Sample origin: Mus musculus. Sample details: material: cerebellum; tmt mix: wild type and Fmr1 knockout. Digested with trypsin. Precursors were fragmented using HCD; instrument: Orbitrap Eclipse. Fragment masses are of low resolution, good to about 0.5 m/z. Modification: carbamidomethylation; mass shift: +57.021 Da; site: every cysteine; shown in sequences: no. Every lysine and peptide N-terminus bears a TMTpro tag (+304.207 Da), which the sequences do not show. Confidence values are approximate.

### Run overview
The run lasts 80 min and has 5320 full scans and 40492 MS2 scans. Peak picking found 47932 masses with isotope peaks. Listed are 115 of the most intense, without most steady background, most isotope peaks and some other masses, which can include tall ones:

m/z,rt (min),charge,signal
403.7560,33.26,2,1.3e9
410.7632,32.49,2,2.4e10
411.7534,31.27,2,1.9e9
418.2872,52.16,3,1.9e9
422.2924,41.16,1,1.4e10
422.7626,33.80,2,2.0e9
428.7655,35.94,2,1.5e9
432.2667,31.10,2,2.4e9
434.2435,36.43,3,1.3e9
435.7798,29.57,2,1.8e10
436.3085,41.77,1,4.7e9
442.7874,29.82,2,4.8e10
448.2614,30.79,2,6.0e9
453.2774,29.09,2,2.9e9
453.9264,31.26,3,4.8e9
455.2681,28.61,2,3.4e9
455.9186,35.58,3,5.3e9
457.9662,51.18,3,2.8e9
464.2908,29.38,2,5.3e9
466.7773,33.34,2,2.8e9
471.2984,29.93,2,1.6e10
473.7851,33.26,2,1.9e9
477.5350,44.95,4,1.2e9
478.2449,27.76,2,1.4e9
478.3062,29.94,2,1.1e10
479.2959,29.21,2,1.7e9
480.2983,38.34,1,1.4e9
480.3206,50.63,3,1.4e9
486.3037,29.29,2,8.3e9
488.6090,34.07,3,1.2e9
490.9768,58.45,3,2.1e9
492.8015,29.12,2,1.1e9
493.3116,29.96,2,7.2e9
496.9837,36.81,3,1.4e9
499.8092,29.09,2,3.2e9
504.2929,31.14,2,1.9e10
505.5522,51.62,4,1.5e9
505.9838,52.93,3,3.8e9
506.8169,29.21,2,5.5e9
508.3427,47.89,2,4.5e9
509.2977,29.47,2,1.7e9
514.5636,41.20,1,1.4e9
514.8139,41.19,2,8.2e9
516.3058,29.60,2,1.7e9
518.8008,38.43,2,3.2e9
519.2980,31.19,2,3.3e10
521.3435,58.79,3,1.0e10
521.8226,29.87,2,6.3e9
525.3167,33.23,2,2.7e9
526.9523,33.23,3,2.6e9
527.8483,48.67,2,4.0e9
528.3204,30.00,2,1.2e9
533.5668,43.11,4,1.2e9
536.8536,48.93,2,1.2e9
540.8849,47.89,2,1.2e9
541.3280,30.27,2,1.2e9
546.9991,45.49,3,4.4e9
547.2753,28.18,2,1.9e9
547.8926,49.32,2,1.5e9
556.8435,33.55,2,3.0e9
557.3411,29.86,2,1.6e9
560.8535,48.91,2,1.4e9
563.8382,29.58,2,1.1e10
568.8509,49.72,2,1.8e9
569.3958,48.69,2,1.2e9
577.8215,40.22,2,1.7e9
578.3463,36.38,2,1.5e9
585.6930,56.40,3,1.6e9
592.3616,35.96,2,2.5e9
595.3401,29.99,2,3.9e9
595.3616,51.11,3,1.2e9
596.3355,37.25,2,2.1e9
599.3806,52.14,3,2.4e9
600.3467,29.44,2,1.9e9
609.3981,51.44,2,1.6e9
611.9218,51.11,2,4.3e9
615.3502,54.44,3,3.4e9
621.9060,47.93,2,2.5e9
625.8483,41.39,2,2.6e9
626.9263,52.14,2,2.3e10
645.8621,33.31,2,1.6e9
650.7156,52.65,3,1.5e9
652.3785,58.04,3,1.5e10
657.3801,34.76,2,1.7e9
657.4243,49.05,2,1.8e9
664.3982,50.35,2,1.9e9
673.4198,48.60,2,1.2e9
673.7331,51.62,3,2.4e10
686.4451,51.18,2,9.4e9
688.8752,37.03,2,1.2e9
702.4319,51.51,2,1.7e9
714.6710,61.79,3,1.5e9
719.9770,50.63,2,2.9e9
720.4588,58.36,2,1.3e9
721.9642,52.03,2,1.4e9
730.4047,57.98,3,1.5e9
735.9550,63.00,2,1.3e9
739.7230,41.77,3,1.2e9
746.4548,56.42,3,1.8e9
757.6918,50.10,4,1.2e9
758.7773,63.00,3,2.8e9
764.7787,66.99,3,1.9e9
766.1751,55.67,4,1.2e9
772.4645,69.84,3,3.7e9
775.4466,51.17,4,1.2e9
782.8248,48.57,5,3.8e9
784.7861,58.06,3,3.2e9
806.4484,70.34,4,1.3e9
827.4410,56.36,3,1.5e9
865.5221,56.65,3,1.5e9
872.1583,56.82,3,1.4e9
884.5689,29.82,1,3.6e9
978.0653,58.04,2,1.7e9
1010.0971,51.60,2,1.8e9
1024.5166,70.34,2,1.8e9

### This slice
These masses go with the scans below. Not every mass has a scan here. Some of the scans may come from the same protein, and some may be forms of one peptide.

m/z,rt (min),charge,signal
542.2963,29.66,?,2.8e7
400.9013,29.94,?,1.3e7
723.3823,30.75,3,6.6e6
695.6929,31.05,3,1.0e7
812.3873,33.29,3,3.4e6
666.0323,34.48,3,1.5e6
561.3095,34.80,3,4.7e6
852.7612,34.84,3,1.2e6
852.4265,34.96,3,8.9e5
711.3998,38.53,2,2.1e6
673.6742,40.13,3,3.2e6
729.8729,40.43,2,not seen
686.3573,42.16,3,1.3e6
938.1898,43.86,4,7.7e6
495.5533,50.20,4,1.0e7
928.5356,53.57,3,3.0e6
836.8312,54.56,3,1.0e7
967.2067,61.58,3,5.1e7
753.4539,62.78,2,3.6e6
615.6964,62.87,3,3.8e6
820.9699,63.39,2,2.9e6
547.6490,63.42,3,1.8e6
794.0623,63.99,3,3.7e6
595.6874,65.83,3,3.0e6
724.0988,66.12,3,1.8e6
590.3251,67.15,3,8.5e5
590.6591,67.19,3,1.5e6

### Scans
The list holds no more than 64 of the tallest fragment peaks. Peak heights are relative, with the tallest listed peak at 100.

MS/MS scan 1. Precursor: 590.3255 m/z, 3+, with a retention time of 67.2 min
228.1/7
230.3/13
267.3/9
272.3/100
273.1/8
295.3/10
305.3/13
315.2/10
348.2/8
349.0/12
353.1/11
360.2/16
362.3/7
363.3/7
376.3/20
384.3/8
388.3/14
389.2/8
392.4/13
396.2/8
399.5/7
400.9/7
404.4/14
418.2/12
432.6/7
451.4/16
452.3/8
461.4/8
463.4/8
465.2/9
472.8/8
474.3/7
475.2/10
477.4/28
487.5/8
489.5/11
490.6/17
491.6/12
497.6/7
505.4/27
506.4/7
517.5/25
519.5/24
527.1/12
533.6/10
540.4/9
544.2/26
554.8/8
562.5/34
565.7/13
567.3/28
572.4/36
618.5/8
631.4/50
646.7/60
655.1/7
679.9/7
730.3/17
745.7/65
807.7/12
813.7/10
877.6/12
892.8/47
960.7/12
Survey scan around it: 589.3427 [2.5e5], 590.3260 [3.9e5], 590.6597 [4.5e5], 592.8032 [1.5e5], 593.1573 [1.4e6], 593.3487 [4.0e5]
Labelled peaks:
* 272.3 = y2 +PR
* 631.4 = y5 +PM(+15.99)D
* 730.3 = y6 +V
* 877.6 = y7 +F
* 562.5 = y9^2+ +VF
* 404.4 = b1 +V
* 517.5 = b2 +L
* 646.7 = b3 +E
* 745.7 = b4 +V
* 892.8 = b5 +F
* 489.5 = a2
Likeliest peptide: VLEVFFVPM(+15.99)DPR 99%
Protein: Ubiquitin carboxyl-terminal hydrolase 11 (Usp11, Q99K46)

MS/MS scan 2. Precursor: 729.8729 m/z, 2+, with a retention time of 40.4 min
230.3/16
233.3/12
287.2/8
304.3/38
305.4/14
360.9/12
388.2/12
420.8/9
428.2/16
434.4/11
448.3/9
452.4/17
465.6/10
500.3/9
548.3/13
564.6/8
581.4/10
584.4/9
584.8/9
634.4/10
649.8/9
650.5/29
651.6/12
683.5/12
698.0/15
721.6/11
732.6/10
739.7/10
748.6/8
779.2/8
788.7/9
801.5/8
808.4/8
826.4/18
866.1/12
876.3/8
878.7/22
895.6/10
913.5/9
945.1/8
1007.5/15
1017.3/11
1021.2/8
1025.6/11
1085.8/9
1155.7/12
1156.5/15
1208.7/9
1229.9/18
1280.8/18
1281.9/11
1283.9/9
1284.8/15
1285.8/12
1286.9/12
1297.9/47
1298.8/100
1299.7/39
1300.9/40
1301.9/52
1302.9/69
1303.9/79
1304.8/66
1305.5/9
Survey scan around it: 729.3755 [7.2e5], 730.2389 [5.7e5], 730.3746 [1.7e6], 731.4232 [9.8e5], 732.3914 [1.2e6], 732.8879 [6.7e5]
Labelled peaks:
* 304.3 = y2 +ER
* 360.9 = y6^2+
* 878.7 = y8 +SA
* 1007.5 = y9 +E
* 452.4 = b1 +F
* 581.4 = b2 +E
* 739.7 = b4 +SA
* 826.4 = b5 +S
* 913.5 = b6 +S
* 1155.7 = b8 +IE
* 1284.8 = b9 +E
* 287.2 = y2-NH3
* 650.5 = b3-H2O
* 808.4 = b5-H2O
* 895.6 = b6-H2O
* 651.6 = b3-H2O iso1
* 1285.8 = b9 iso1
Likeliest peptide: FESASSIEER 99%
Protein: CWF19-like protein 2 (Cwf19l2, Q8BG79)

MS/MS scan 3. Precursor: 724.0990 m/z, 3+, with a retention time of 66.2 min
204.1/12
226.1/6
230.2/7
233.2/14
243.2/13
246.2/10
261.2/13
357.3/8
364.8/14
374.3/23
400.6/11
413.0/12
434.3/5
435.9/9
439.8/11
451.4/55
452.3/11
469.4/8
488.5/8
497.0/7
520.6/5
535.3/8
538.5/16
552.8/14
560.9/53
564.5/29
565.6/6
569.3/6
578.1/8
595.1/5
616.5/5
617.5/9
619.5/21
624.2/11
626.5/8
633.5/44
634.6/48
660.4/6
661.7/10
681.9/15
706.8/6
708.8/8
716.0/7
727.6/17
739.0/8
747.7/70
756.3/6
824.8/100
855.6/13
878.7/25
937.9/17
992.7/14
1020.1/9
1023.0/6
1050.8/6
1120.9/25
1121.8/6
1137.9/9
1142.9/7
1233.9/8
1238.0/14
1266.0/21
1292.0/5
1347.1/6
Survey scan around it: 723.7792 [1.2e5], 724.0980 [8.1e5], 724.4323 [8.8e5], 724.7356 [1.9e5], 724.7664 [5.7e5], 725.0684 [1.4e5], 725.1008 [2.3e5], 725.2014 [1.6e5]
Labelled peaks:
* 451.4 = y1 +K
* 564.5 = y2 +I
* 727.6 = y3 +Y
* 824.8 = y4 +P
* 413.0 = y4^2+
* 937.9 = y5 +L
* 469.4 = y5^2+
* 1050.8 = y6 +I
* 434.3 = b1 +E
* 535.3 = b2 +T
* 634.6 = b3 +V
* 747.7 = b4 +I
* 878.7 = b5 +M
* 992.7 = b6 +N
* 497.0 = b6^2+
* 1120.9 = b7 +Q
* 560.9 = b7^2+
* 1233.9 = b8 +I
* 617.5 = b8^2+
* 1347.1 = b9 +L
* 616.5 = b3-H2O
* 452.3 = y1 iso1
* 565.6 = y2 iso1
* 1121.8 = b7 iso1
Likeliest peptide: ETVIMNQILPYIK 99%
Protein: Serine/threonine-protein phosphatase 2A 65 kDa regulatory subunit A beta isoform (Ppp2r1b, Q7TNP2)

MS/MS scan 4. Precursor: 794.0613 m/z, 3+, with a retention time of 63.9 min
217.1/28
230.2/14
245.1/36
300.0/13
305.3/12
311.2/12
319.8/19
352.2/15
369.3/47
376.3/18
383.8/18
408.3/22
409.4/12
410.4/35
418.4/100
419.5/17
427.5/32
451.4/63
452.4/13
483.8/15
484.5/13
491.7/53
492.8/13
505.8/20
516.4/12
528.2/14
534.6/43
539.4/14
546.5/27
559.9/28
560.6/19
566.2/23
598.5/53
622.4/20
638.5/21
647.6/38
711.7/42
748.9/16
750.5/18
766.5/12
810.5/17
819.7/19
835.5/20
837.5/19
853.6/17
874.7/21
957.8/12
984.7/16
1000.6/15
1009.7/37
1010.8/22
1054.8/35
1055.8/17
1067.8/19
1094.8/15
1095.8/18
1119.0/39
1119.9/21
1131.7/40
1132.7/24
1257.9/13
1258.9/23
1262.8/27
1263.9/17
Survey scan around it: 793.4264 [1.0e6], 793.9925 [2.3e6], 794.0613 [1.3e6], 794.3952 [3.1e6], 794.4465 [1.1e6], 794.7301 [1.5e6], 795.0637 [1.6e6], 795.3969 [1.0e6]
Labelled peaks:
* 451.4 = y1 +K
* 598.5 = y2 +M(+15.99)
* 300.0 = y2^2+
* 711.7 = y3 +L
* 874.7 = y4 +Y
* 1119.0 = y6 +PF
* 491.7 = b2 +DA
* 622.4 = b3 +M
* 750.5 = b4 +Q
* 837.5 = b5 +S
* 984.7 = b6 +F
* 1131.7 = b7 +M(+15.99)
* 1262.8 = b8 +M
* 835.5 = b11^2+ +PFY
* 819.7 = b5-H2O
* 452.4 = y1 iso1
* 492.8 = b2 iso1
* 1119.9 = y6 iso1
* 1132.7 = b7 iso1
* 1263.9 = b8 iso1
Likeliest peptide: DAMQSFM(+15.99)MPFYLM(+15.99)K 65%; alternatively DAM(+15.99)QSFMMPFYLM(+15.99)K 30%
Protein: WW domain-binding protein 2 (Wbp2, P97765)

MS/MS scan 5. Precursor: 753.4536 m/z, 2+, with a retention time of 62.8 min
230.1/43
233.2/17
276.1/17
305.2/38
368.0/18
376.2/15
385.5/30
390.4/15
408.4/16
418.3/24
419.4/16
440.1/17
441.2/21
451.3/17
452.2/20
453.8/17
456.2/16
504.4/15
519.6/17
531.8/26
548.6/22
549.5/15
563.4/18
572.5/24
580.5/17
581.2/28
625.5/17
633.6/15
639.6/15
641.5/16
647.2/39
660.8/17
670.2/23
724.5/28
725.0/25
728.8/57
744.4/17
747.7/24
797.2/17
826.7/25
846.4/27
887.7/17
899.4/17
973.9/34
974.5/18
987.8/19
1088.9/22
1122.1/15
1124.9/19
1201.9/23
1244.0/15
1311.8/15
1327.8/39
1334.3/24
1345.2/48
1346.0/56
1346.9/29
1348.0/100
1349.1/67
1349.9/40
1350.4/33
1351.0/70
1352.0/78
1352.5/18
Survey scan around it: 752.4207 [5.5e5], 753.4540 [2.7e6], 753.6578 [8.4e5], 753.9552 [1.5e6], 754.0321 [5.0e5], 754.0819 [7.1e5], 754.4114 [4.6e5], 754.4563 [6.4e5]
Labelled peaks:
* 385.5 = y3 +PIR
* 973.9 = y8
* 1088.9 = y9 +D
* 418.3 = b1 +L
* 747.7 = b4 +DTL
* 1201.9 = b8-NH3
* 390.4 = a1
* 744.4 = parent-H2O^2+
Likeliest peptide: LDTLVQFPIR 90%
Protein: Ubiquitin carboxyl-terminal hydrolase 11 (Usp11, Q99K46)

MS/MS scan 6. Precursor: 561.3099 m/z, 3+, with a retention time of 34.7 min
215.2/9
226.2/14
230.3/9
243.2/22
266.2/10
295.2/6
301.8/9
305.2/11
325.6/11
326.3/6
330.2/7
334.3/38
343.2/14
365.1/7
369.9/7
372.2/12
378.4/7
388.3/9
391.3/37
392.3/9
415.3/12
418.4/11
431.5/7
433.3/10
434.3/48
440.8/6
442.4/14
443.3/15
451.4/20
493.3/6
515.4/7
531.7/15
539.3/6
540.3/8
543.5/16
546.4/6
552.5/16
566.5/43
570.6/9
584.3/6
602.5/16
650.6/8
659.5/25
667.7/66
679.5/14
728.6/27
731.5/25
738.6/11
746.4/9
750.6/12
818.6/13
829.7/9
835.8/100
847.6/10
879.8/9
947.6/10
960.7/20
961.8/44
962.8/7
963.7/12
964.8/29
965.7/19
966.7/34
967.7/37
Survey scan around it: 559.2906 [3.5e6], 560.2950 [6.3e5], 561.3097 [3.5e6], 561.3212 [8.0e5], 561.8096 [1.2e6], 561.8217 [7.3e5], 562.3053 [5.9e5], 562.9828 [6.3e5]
Labelled peaks:
* 343.2 = y3 +PAR
* 442.4 = y4 +V
* 570.6 = y5 +Q
* 667.7 = y6 +P
* 334.3 = y6^2+
* 738.6 = y7 +A
* 369.9 = y7^2+
* 835.8 = y8 +P
* 418.4 = y8^2+
* 434.3 = b1 +E
* 602.5 = b3 +PA
* 659.5 = b4 +G
* 746.4 = b5 +S
* 847.6 = b6 +T
* 552.5 = y5-H2O
* 650.6 = y6-NH3
* 728.6 = b5-H2O
Likeliest peptide: EPAGSTPAPQVPAR 99%
Protein: Neuronal tyrosine-phosphorylated phosphoinositide-3-kinase adapter 1 (Nyap1, Q6PFX7)

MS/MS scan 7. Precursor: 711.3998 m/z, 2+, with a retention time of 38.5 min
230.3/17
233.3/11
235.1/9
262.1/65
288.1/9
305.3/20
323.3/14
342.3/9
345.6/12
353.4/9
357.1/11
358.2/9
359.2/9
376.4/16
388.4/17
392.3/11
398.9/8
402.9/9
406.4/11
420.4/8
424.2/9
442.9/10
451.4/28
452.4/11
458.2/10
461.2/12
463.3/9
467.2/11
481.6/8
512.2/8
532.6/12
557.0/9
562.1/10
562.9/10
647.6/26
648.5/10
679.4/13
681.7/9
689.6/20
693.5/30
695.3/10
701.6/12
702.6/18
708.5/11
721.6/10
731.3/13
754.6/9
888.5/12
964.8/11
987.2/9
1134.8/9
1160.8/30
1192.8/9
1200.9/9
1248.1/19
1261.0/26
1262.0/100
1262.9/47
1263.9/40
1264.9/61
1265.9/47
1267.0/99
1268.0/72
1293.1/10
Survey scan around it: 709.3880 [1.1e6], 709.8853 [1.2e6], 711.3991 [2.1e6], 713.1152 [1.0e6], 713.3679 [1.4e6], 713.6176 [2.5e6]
Labelled peaks:
* 288.1 = y2 +LR
* 359.2 = y3 +A
* 458.2 = y4 +V
* 701.6 = y6 +NE
* 406.4 = b1 +T
* 721.6 = b4 +VSE
* 693.5 = a4
* 342.3 = y3-NH3 or y6-H2O^2+
* 702.6 = parent-H2O^2+
Likeliest peptide: TVSENEVALR 90%
Protein: Zinc finger CCCH domain-containing protein 3 (Zc3h3, Q8CHP0)

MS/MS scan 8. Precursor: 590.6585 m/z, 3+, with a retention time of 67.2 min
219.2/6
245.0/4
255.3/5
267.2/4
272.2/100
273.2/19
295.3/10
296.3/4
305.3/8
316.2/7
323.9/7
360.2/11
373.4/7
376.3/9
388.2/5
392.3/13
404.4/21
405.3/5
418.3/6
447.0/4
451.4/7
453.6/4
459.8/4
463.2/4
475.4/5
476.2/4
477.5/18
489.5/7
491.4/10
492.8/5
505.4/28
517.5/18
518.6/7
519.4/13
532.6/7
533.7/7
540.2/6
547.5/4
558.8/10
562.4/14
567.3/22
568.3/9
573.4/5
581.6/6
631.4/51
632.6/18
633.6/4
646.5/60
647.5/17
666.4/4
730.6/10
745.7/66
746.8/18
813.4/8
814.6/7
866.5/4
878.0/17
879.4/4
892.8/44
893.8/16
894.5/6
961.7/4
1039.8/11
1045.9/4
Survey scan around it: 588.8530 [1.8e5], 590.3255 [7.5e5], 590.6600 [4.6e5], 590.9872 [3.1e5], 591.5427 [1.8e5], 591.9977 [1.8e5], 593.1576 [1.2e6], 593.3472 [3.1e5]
Labelled peaks:
* 272.2 = y2 +PR
* 631.4 = y5 +PM(+15.99)D
* 730.6 = y6 +V
* 562.4 = y9^2+ +VFF
* 404.4 = b1 +V
* 517.5 = b2 +L
* 646.5 = b3 +E
* 745.7 = b4 +V
* 892.8 = b5 +F
* 1039.8 = b6 +F
* 255.3 = y2-NH3
* 376.3 = a1
* 489.5 = a2
* 405.3 = b1 iso1
* 518.6 = b2 iso1
* 647.5 = b3 iso1
* 746.8 = b4 iso1
* 893.8 = b5 iso1
Likeliest peptide: VLEVFFVPM(+15.99)DPR with an M+1 precursor 98%
Protein: Ubiquitin carboxyl-terminal hydrolase 11 (Usp11, Q99K46)

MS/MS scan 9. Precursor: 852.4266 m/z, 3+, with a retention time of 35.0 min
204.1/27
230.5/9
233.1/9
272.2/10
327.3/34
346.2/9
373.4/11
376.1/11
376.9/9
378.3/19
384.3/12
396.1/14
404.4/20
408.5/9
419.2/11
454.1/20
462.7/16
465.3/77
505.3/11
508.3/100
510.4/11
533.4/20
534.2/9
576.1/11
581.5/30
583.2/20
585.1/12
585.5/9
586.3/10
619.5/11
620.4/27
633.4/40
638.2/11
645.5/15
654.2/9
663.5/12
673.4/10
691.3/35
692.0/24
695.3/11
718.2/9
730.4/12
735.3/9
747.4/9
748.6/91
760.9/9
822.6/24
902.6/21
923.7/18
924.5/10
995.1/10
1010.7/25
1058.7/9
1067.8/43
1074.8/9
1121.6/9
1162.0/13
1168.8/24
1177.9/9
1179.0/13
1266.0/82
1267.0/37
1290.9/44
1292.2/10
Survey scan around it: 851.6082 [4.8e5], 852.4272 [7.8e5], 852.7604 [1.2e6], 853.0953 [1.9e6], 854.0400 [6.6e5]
Labelled peaks:
* 272.2 = y2 +PR
* 373.4 = y3 +T
* 510.4 = y4 +H
* 581.5 = y5 +A
* 822.6 = y8 +GAL
* 923.7 = y9 +T
* 1010.7 = y10 +S
* 1067.8 = y11 +G
* 1168.8 = y12 +T
* 585.1 = y12^2+
* 633.4 = y13^2+ +P
* 404.4 = b1 +V
* 533.4 = b2 +E
* 620.4 = b3 +S
* 748.6 = b5 +AG
* 902.6 = b7 +PG
* 1074.8 = b9 +GD
* 1290.9 = b11 +SE
* 576.1 = y12-H2O^2+
* 663.5 = a4
* 924.5 = y9 iso1
Likeliest peptide: VESAGPGGDSEPTGSTGALAHTPR 99%
Protein: Histone-lysine N-methyltransferase 2B (Kmt2b, O08550)

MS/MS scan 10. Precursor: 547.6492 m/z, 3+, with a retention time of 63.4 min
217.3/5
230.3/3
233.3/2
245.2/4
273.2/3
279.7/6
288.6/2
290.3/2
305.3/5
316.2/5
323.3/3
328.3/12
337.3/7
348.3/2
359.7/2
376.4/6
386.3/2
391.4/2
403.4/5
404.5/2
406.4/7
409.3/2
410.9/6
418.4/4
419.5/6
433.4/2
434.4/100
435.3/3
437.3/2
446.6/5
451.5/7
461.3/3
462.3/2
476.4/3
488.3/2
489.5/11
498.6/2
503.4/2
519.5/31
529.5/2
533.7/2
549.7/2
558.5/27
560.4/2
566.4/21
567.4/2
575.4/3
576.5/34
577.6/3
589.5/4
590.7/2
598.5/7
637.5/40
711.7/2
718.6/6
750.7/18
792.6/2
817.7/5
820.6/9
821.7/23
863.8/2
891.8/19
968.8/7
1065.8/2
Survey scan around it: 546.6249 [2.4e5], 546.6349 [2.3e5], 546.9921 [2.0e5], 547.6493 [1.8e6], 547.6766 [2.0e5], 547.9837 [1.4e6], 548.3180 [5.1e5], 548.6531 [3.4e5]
Labelled peaks:
* 403.4 = y3 +LDR
* 566.4 = y4 +Y
* 637.5 = y5 +A
* 750.7 = y6 +I
* 821.7 = y7 +A
* 968.8 = y8 +F
* 1065.8 = y9 +P
* 376.4 = b1 +A
* 489.5 = b2 +L
* 576.5 = b3 +S
* 820.6 = b5 +PF
* 891.8 = b6 +A
* 446.6 = b6^2+
* 558.5 = b3-H2O
* 567.4 = y4 iso1
* 577.6 = b3 iso1
Likeliest peptide: ALSPFAIAYLDR 99%
Protein: Transmembrane protein 214 (Tmem214, Q8BM55)

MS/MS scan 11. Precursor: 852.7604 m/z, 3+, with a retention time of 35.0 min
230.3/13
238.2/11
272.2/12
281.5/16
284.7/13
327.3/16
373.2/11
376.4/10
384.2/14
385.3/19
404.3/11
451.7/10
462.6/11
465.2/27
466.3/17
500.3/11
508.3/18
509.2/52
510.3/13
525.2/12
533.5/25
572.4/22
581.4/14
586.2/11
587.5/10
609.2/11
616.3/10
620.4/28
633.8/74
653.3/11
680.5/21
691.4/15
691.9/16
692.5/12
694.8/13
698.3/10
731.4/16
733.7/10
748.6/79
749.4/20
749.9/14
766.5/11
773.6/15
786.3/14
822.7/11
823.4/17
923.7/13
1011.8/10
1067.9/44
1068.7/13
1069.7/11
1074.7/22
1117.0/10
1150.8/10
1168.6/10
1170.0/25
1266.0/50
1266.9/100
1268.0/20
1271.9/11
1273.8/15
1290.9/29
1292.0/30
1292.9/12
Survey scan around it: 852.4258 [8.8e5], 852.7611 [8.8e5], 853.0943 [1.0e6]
Labelled peaks:
* 272.2 = y2 +PR
* 373.2 = y3 +T
* 581.4 = y5 +AH
* 822.7 = y8 +GAL
* 923.7 = y9 +T
* 462.6 = y9^2+
* 1067.9 = y11 +GS
* 1168.6 = y12 +T
* 1266.0 = y13 +P
* 633.8 = y13^2+
* 698.3 = y14^2+ +E
* 404.3 = b1 +V
* 533.5 = b2 +E
* 620.4 = b3 +S
* 691.4 = b4 +A
* 748.6 = b5 +G
* 1074.7 = b9
* 1290.9 = b11 +SE
* 773.6 = b14^2+ +PTG
* 376.4 = a1
* 694.8 = b12^2+ or y6
* 749.4 = b5 iso1
* 1068.7 = y11 iso1
Likeliest peptide: VESAGPGGDSEPTGSTGALAHTPR with an M+1 precursor 99%
Protein: Histone-lysine N-methyltransferase 2B (Kmt2b, O08550)

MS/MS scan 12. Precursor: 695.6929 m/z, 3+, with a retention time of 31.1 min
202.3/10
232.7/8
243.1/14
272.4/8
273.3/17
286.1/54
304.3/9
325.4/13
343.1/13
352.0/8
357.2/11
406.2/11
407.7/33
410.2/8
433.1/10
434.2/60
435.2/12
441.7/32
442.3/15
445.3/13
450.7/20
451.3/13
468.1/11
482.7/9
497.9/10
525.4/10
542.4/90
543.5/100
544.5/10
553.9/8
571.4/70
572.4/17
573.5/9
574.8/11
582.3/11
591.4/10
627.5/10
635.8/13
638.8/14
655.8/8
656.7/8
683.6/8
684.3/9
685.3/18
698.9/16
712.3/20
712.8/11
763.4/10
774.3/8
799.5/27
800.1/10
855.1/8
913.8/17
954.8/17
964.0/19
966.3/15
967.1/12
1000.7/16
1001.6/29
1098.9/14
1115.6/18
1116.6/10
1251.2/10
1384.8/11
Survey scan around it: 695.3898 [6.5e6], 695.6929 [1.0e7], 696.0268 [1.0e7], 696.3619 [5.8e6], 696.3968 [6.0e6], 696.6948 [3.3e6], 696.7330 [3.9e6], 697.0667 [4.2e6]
Labelled peaks:
* 445.3 = y4
* 542.4 = y5 +P
* 712.3 = y7 +GI
* 799.5 = y8 +S
* 913.8 = y9 +N
* 1000.7 = y10 +S
* 434.2 = b1 +E
* 571.4 = b2 +H
* 684.3 = b3 +L
* 343.1 = b3^2+
* 407.7 = b4^2+ +E
* 450.7 = b5^2+ +S
* 525.4 = y5-NH3
* 406.2 = a1
* 286.1 = b2^2+ or y2-NH3
* 357.2 = y3-NH3 or y7^2+
* 543.5 = a2 or b7^2+
* 435.2 = b1 iso1
* 572.4 = b2 iso1
Likeliest peptide: EHLESANSNSGIPAAQR 99%
Protein: C2 domain-containing protein 5 (C2cd5, Q7TPS5)

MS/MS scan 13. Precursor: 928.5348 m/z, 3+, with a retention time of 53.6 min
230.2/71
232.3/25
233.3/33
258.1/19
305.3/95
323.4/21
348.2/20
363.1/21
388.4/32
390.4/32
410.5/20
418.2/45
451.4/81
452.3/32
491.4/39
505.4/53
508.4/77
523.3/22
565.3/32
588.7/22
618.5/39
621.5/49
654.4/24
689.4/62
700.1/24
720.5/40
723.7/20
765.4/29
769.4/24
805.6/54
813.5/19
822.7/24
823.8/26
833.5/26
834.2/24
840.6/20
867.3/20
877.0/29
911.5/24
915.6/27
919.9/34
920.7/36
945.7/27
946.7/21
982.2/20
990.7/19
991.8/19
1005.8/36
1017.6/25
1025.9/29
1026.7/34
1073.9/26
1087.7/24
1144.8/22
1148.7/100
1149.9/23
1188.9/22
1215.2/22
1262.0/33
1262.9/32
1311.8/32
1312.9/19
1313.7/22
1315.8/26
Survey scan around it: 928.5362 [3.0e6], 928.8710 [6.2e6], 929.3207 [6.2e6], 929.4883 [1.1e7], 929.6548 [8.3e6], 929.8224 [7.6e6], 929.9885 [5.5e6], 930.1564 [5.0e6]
Labelled peaks:
* 451.4 = y1 +K
* 508.4 = y2 +G
* 621.5 = y3 +L
* 805.6 = y5 +AL
* 1005.8 = y7 +SL
* 505.4 = b2 +LS
* 720.5 = b4 +NT
* 833.5 = b5 +L
* 920.7 = b6 +S
* 1148.7 = b8 +LD
* 700.1 = b10^2+ +IH
* 1025.9 = b16^2+
* 867.3 = y13-H2O^2+
* 390.4 = a1
* 452.3 = y1 iso1
* 1149.9 = b8 iso1
Likeliest peptide: LSNTLSLDIHENHSLALLGK 99%
Protein: Tripeptidyl-peptidase 2 (Tpp2, Q64514)

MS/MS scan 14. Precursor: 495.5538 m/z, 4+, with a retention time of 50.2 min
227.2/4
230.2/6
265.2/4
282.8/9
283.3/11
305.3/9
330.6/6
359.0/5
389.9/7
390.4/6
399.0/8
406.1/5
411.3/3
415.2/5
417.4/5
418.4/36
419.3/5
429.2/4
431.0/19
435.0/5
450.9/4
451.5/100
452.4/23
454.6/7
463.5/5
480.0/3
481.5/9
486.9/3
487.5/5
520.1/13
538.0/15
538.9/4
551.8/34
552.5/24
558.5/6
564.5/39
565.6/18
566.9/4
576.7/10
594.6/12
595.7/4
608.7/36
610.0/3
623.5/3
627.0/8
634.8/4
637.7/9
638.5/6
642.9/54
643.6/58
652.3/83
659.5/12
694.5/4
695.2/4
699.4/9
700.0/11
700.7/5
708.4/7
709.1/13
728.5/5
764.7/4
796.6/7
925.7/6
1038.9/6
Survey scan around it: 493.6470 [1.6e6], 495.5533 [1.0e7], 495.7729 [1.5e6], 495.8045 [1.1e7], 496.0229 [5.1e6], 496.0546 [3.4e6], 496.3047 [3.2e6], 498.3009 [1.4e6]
Labelled peaks:
* 451.5 = y1 +K
* 564.5 = y2 +L
* 282.8 = y2^2+
* 551.8 = b6^2+
* 652.3 = b8^2+ +IS
* 659.5 = y3-H2O
* 728.5 = b3-NH3
* 642.9 = b8-H2O^2+
* 699.4 = b9-H2O^2+
* 431.0 = b4^2+ or y5-NH3^2+
* 608.7 = b7^2+ or b2
* 565.6 = y2 iso1
Likeliest peptide: FRHDEIISLLK 99%
Protein: Glutamate receptor-interacting protein 1 (Grip1, Q925T6)

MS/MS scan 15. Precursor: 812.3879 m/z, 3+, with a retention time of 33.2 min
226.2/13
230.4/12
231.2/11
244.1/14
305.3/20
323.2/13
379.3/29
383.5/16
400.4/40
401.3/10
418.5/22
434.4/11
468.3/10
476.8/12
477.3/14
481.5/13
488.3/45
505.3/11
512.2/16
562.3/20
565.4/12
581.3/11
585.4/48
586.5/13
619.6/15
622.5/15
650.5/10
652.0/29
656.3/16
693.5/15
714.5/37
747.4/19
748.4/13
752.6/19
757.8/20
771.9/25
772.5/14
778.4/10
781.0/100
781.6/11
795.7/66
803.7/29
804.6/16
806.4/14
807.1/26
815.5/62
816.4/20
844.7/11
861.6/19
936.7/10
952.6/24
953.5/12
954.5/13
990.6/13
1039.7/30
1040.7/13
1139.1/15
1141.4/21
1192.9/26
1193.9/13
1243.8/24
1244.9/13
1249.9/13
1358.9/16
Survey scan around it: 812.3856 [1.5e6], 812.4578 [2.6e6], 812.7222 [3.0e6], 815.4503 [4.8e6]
Labelled peaks:
* 400.4 = y3 +PQR
* 585.4 = y5 +GQ
* 714.5 = y6 +E
* 815.5 = y7 +T
* 952.6 = y8 +H
* 1039.7 = y9 +S
* 1243.8 = y11 +GF
* 622.5 = y11^2+
* 1358.9 = y12 +D
* 418.5 = b1 +L
* 505.3 = b2 +S
* 619.6 = b4 +GG
* 747.4 = b5 +Q
* 990.6 = b8 +GGE
* 1192.9 = b10 +SD
* 1249.9 = b11 +G
* 954.5 = b17^2+
* 861.6 = b7 or b15^2+
* 401.3 = y3 iso1
* 586.5 = y5 iso1
* 953.5 = y8 iso1
* 1040.7 = y9 iso1
* 1193.9 = b10 iso1
* 1244.9 = y11 iso1
Likeliest peptide: LSGGQGGESDGFSHTEGQPQR 99%
Protein: RNA-binding protein 33 (Rbm33, Q9CXK9)

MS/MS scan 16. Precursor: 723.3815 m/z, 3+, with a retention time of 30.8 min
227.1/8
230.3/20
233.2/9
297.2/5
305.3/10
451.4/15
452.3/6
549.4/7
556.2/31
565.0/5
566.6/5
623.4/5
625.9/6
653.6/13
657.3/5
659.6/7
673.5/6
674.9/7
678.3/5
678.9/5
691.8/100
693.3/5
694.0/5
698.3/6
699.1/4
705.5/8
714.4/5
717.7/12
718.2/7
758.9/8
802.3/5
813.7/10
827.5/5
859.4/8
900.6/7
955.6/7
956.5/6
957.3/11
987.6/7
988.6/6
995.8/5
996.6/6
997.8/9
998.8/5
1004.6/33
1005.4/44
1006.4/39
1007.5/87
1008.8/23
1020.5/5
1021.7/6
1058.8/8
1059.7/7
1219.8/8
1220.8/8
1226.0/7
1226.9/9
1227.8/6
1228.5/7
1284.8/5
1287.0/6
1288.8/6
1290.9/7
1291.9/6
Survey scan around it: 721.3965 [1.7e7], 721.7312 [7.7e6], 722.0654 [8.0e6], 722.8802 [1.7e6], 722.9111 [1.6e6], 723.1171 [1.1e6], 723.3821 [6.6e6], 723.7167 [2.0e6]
Labelled peaks:
* 451.4 = y1 +K
* 566.6 = y2 +D
* 653.6 = y3 +S
* 813.7 = y4 +C
* 900.6 = y5 +S
* 987.6 = y6 +S
* 1058.8 = y7 +A
* 995.8 = b3 +KEE
* 556.2 = b4^2+ +D
* 802.3 = b9^2+
* 717.7 = parent-H2O^3+
* 452.3 = y1 iso1
* 988.6 = y6 iso1
* 1059.7 = y7 iso1
Likeliest peptide: KEEDASSCSDK 90%
Protein: Zinc finger and BTB domain-containing protein 18 (Zbtb18, Q9WUK6)

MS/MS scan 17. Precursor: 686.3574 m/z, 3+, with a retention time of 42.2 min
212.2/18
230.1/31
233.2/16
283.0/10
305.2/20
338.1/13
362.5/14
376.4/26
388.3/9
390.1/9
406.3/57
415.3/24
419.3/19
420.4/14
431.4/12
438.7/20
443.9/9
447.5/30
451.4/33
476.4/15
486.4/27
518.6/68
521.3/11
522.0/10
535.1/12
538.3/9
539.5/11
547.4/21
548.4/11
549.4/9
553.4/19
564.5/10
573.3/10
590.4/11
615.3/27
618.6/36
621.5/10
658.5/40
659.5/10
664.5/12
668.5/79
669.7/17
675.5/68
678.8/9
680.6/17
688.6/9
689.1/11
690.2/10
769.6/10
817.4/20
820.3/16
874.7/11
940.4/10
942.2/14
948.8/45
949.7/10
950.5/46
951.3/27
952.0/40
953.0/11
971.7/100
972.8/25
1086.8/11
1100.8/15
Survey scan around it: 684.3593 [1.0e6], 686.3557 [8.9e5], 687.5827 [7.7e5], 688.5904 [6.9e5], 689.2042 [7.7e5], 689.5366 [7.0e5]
Labelled peaks:
* 688.6 = y6
* 817.4 = y7 +E
* 874.7 = y8 +G
* 971.7 = y9 +P
* 486.4 = y9^2+
* 1100.8 = y10 +E
* 615.3 = y12^2+ +GA
* 362.5 = b1 +G
* 419.3 = b2 +G
* 476.4 = b3 +G
* 547.4 = b4 +A
* 618.6 = b5 +A
* 675.5 = b6 +G
* 1086.8 = b11
* 942.2 = b19^2+
* 820.3 = y18^2+ or b17-H2O^2+
* 680.6 = parent-H2O^3+
* 972.8 = y9 iso1
Likeliest peptide: GGGAAGPGGAEPGEDTALLR 99%
Protein: Histone-lysine N-methyltransferase 2B (Kmt2b, O08550)

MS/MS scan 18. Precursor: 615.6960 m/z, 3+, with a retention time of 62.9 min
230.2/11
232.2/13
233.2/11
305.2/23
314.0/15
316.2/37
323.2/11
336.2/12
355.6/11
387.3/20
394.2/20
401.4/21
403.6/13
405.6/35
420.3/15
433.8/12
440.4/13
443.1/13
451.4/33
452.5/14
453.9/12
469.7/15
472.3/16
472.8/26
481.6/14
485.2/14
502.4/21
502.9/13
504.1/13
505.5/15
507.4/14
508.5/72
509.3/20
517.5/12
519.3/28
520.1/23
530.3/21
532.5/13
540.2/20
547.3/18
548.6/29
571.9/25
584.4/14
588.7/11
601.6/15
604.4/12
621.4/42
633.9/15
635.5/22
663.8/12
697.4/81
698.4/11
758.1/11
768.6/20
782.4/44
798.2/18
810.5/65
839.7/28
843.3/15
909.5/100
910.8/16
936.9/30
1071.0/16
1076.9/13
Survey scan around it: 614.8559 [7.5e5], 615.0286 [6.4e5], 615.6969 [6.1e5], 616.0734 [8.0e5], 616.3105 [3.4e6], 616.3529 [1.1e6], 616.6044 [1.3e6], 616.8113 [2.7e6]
Labelled peaks:
* 451.4 = y1 +K
* 508.5 = y2 +G
* 621.4 = y3 +L
* 768.6 = y4 +F
* 839.7 = y5 +A
* 936.9 = y6 +P
* 697.4 = b3 +DYN
* 810.5 = b4 +L
* 909.5 = b5 +V
* 504.1 = b6^2+ +P
* 420.3 = b1 or y5^2+
* 698.4 = b3 iso1
Likeliest peptide: DYNLVPAFLGK 99%
Protein: Transcriptional adapter (Tada2b, D3Z4Z0)

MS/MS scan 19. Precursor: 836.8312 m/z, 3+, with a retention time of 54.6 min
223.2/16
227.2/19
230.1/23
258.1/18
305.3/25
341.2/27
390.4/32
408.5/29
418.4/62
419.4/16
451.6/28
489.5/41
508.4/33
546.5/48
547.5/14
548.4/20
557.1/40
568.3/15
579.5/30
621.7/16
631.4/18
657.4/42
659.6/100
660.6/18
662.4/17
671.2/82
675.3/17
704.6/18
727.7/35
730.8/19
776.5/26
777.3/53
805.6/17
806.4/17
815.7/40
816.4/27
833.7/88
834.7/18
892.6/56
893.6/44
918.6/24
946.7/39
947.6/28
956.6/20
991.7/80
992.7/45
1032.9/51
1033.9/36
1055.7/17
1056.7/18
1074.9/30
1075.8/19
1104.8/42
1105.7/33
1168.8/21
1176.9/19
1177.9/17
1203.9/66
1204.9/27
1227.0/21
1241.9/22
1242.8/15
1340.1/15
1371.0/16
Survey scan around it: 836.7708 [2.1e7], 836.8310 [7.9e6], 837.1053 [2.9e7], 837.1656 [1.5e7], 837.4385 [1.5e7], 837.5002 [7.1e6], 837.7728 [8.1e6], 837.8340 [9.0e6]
Labelled peaks:
* 451.6 = y1 +K
* 508.4 = y2 +G
* 579.5 = y3 +A
* 1032.9 = y8
* 418.4 = b1 +L
* 546.5 = b2 +Q
* 659.6 = b3 +L
* 918.6 = y7-NH3
* 956.6 = b15-H2O^2+
* 390.4 = a1
* 419.4 = b1 iso1
* 547.5 = b2 iso1
* 660.6 = b3 iso1
* 1033.9 = y8 iso1
Likeliest peptide: LQLPENLNIHPVGSLAGK 99%
Protein: Ankyrin repeat and SOCS box protein 6 (Asb6, Q91ZU1)

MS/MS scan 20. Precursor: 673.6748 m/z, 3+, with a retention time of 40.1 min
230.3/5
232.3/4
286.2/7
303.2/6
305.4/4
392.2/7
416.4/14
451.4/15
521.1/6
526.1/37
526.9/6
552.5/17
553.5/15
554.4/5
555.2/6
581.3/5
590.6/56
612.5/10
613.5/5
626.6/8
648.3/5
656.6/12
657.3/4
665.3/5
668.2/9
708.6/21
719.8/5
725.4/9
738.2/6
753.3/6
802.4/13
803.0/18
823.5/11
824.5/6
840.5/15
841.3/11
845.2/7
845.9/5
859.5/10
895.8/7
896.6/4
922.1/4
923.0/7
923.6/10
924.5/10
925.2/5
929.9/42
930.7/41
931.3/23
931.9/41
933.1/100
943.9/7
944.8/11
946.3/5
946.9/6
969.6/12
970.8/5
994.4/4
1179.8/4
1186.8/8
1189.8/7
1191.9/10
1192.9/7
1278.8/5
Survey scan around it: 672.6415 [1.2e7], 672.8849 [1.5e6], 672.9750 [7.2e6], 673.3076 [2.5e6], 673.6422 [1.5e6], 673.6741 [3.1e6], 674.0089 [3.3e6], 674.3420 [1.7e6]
Labelled peaks:
* 303.2 = y2 +QR
* 416.4 = y3 +I
* 823.5 = y6 +DYE
* 526.1 = y8^2+ +AR
* 1179.8 = y9 +E
* 590.6 = y9^2+
* 392.2 = b1 +S
* 612.5 = b3 +YG
* 725.4 = b4 +I
* 840.5 = b5 +D
* 969.6 = b6 +E
* 521.1 = b7^2+ +A
* 656.6 = b9^2+ +RD
* 738.2 = b10^2+ +Y
* 802.4 = b11^2+ +E
* 923.0 = b13^2+ +IQ
* 286.2 = y2-NH3
* 613.5 = b3 iso1
* 824.5 = y6 iso1
* 841.3 = b5 iso1
* 970.8 = b6 iso1
Likeliest peptide: SYGIDEARDYEIQR 99%
Protein: Isoform 5 of Focal adhesion kinase 1 (Ptk2, P34152-5) (or a close relative)

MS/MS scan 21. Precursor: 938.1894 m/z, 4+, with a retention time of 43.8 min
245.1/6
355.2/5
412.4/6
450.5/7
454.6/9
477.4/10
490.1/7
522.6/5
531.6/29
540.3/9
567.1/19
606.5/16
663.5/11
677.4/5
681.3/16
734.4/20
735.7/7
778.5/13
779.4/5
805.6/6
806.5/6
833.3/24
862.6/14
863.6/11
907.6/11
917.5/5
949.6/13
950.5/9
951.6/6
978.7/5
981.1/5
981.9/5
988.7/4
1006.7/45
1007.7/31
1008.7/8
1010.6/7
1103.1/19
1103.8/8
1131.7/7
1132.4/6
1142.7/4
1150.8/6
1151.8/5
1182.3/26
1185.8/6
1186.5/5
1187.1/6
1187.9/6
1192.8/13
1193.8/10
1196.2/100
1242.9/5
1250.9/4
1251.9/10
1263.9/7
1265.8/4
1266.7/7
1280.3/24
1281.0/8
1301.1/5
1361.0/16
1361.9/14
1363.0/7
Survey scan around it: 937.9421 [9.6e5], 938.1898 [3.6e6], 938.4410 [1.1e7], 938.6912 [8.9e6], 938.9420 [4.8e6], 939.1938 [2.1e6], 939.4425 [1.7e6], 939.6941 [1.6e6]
Labelled peaks:
* 450.5 = y4
* 606.5 = y6 +GV
* 677.4 = y7 +A
* 734.4 = y8 +G
* 805.6 = y9 +A
* 862.6 = y10 +G
* 949.6 = y11 +S
* 1006.7 = y12 +G
* 1192.8 = y13 +W
* 1263.9 = y14 +A
* 1361.0 = y15 +P
* 1185.8 = y25^2+
* 1301.1 = y27^2+ +VM
* 477.4 = b2 +GD
* 663.5 = b4 +GE
* 778.5 = b5 +D
* 907.6 = b6 +E
* 978.7 = b7 +A
* 1150.8 = b9 +TA
* 833.3 = b14^2+
* 981.1 = b17^2+ +PAQ
* 988.7 = y12-H2O
* 531.6 = y5-H2O or b8-H2O^2+
* 779.4 = b5 iso1
* 950.5 = y11 iso1
* 1007.7 = y12 iso1
* 1193.8 = y13 iso1
* 1361.9 = y15 iso1
Likeliest peptide: GDGEDEATAVMGARPAQQDGEPAWGSGAGAGVTSSR 99%
Protein: Reticulon-1 (Rtn1, Q8K0T0)

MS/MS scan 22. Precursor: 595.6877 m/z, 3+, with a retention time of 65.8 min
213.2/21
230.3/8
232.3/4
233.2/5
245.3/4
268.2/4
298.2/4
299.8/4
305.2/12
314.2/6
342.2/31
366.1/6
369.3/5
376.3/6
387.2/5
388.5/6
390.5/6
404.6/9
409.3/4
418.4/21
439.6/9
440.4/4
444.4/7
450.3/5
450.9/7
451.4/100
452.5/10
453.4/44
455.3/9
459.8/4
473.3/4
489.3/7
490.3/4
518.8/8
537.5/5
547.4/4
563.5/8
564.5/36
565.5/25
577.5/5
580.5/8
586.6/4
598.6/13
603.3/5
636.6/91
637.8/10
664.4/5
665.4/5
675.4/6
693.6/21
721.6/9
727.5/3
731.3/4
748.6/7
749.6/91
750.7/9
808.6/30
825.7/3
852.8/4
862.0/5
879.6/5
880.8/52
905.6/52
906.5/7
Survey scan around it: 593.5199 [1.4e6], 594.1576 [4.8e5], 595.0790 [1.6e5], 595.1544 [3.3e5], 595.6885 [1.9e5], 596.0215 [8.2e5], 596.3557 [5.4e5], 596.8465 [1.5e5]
Labelled peaks:
* 451.4 = y1 +K
* 564.5 = y2 +L
* 693.6 = y3 +E
* 808.6 = y4 +D
* 905.6 = y5 +P
* 453.4 = y5^2+
* 418.4 = b1 +L
* 636.6 = b3 +FA
* 749.6 = b4 +I
* 390.5 = a1
* 537.5 = a2
* 721.6 = a4
* 452.5 = y1 iso1
* 750.7 = b4 iso1
* 906.5 = y5 iso1
Likeliest peptide: LFAIMPDELK 99%
Protein: Sorting nexin-13 (Snx13, Q6PHS6)

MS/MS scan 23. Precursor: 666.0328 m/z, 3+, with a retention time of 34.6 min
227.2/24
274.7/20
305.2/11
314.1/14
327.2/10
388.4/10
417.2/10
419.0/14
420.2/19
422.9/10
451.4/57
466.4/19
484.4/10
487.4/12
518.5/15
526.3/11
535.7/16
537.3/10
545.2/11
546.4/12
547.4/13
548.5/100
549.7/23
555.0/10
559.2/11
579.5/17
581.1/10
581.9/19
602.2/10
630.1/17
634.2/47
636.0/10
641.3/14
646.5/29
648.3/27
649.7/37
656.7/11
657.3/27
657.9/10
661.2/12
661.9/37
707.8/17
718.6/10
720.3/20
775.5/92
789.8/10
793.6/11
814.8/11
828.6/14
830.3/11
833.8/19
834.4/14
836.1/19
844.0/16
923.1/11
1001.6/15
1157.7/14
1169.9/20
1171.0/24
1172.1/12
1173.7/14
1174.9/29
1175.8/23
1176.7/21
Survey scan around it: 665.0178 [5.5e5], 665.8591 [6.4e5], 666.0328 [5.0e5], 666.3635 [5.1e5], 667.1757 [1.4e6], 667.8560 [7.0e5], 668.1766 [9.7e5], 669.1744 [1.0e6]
Labelled peaks:
* 451.4 = y1 +K
* 548.5 = y2 +P
* 649.7 = y3 +T
* 789.8 = y12^2+
* 518.5 = b2 +NV
* 646.5 = b3 +Q
* 775.5 = b4 +E
* 1001.6 = b6 +PE
* 1157.7 = b8-H2O
* 579.5 = b8-H2O^2+
* 630.1 = b9-H2O^2+
Likeliest peptide: NVQEPESSTATPK 99%
Protein: Kinesin-like protein KIF26B (Kif26b, Q7TNC6)

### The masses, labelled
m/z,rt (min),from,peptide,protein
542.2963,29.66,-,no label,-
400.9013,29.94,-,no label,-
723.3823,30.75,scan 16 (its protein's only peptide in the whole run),KEEDASSCSDK,Zbtb18 (rests on one peptide)
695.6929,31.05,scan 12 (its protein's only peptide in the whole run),EHLESANSNSGIPAAQR,C2cd5 (rests on one peptide)
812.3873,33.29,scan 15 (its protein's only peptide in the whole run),LSGGQGGESDGFSHTEGQPQR,Rbm33 (rests on one peptide)
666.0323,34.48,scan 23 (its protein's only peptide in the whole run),NVQEPESSTATPK,Kif26b (rests on one peptide)
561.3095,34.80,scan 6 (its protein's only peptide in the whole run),EPAGSTPAPQVPAR,Nyap1 (rests on one peptide)
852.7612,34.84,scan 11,VESAGPGGDSEPTGSTGALAHTPR with an M+1 precursor,Kmt2b
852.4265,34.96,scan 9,VESAGPGGDSEPTGSTGALAHTPR,Kmt2b
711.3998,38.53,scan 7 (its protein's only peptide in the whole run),TVSENEVALR,Zc3h3 (rests on one peptide)
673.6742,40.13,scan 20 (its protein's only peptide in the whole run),SYGIDEARDYEIQR,Ptk2 (or a close relative) (rests on one peptide)
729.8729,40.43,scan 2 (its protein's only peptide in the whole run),FESASSIEER,Cwf19l2 (rests on one peptide)
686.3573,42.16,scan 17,GGGAAGPGGAEPGEDTALLR,Kmt2b
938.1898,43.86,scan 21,GDGEDEATAVMGARPAQQDGEPAWGSGAGAGVTSSR,Rtn1
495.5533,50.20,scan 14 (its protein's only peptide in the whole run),FRHDEIISLLK,Grip1 (rests on one peptide)
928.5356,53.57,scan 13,LSNTLSLDIHENHSLALLGK,Tpp2
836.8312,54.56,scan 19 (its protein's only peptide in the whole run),LQLPENLNIHPVGSLAGK,Asb6 (rests on one peptide)
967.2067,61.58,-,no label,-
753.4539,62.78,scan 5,LDTLVQFPIR,Usp11
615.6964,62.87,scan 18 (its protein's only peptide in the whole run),DYNLVPAFLGK,Tada2b (rests on one peptide)
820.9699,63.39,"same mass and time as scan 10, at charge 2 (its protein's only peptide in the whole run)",ALSPFAIAYLDR,Tmem214 (rests on one peptide)
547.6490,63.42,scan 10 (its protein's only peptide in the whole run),ALSPFAIAYLDR,Tmem214 (rests on one peptide)
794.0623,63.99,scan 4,DAMQSFM(+15.99)MPFYLM(+15.99)K (site uncertain),Wbp2
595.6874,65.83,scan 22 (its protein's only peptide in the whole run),LFAIMPDELK,Snx13 (rests on one peptide)
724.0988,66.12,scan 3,ETVIMNQILPYIK,Ppp2r1b
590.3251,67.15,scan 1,VLEVFFVPM(+15.99)DPR,Usp11
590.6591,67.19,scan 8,VLEVFFVPM(+15.99)DPR with an M+1 precursor,Usp11

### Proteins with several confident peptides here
- Scans 1, 5 and 8: 2 peptides of Ubiquitin carboxyl-terminal hydrolase 11 (Usp11, Q99K46). These scans cover residues 443-454 and 800-809 of its 921 residues.
- Scans 9, 11 and 17: 2 peptides of Histone-lysine N-methyltransferase 2B (Kmt2b, O08550). These scans cover residues 50-69 and 932-955 of its 2713 residues.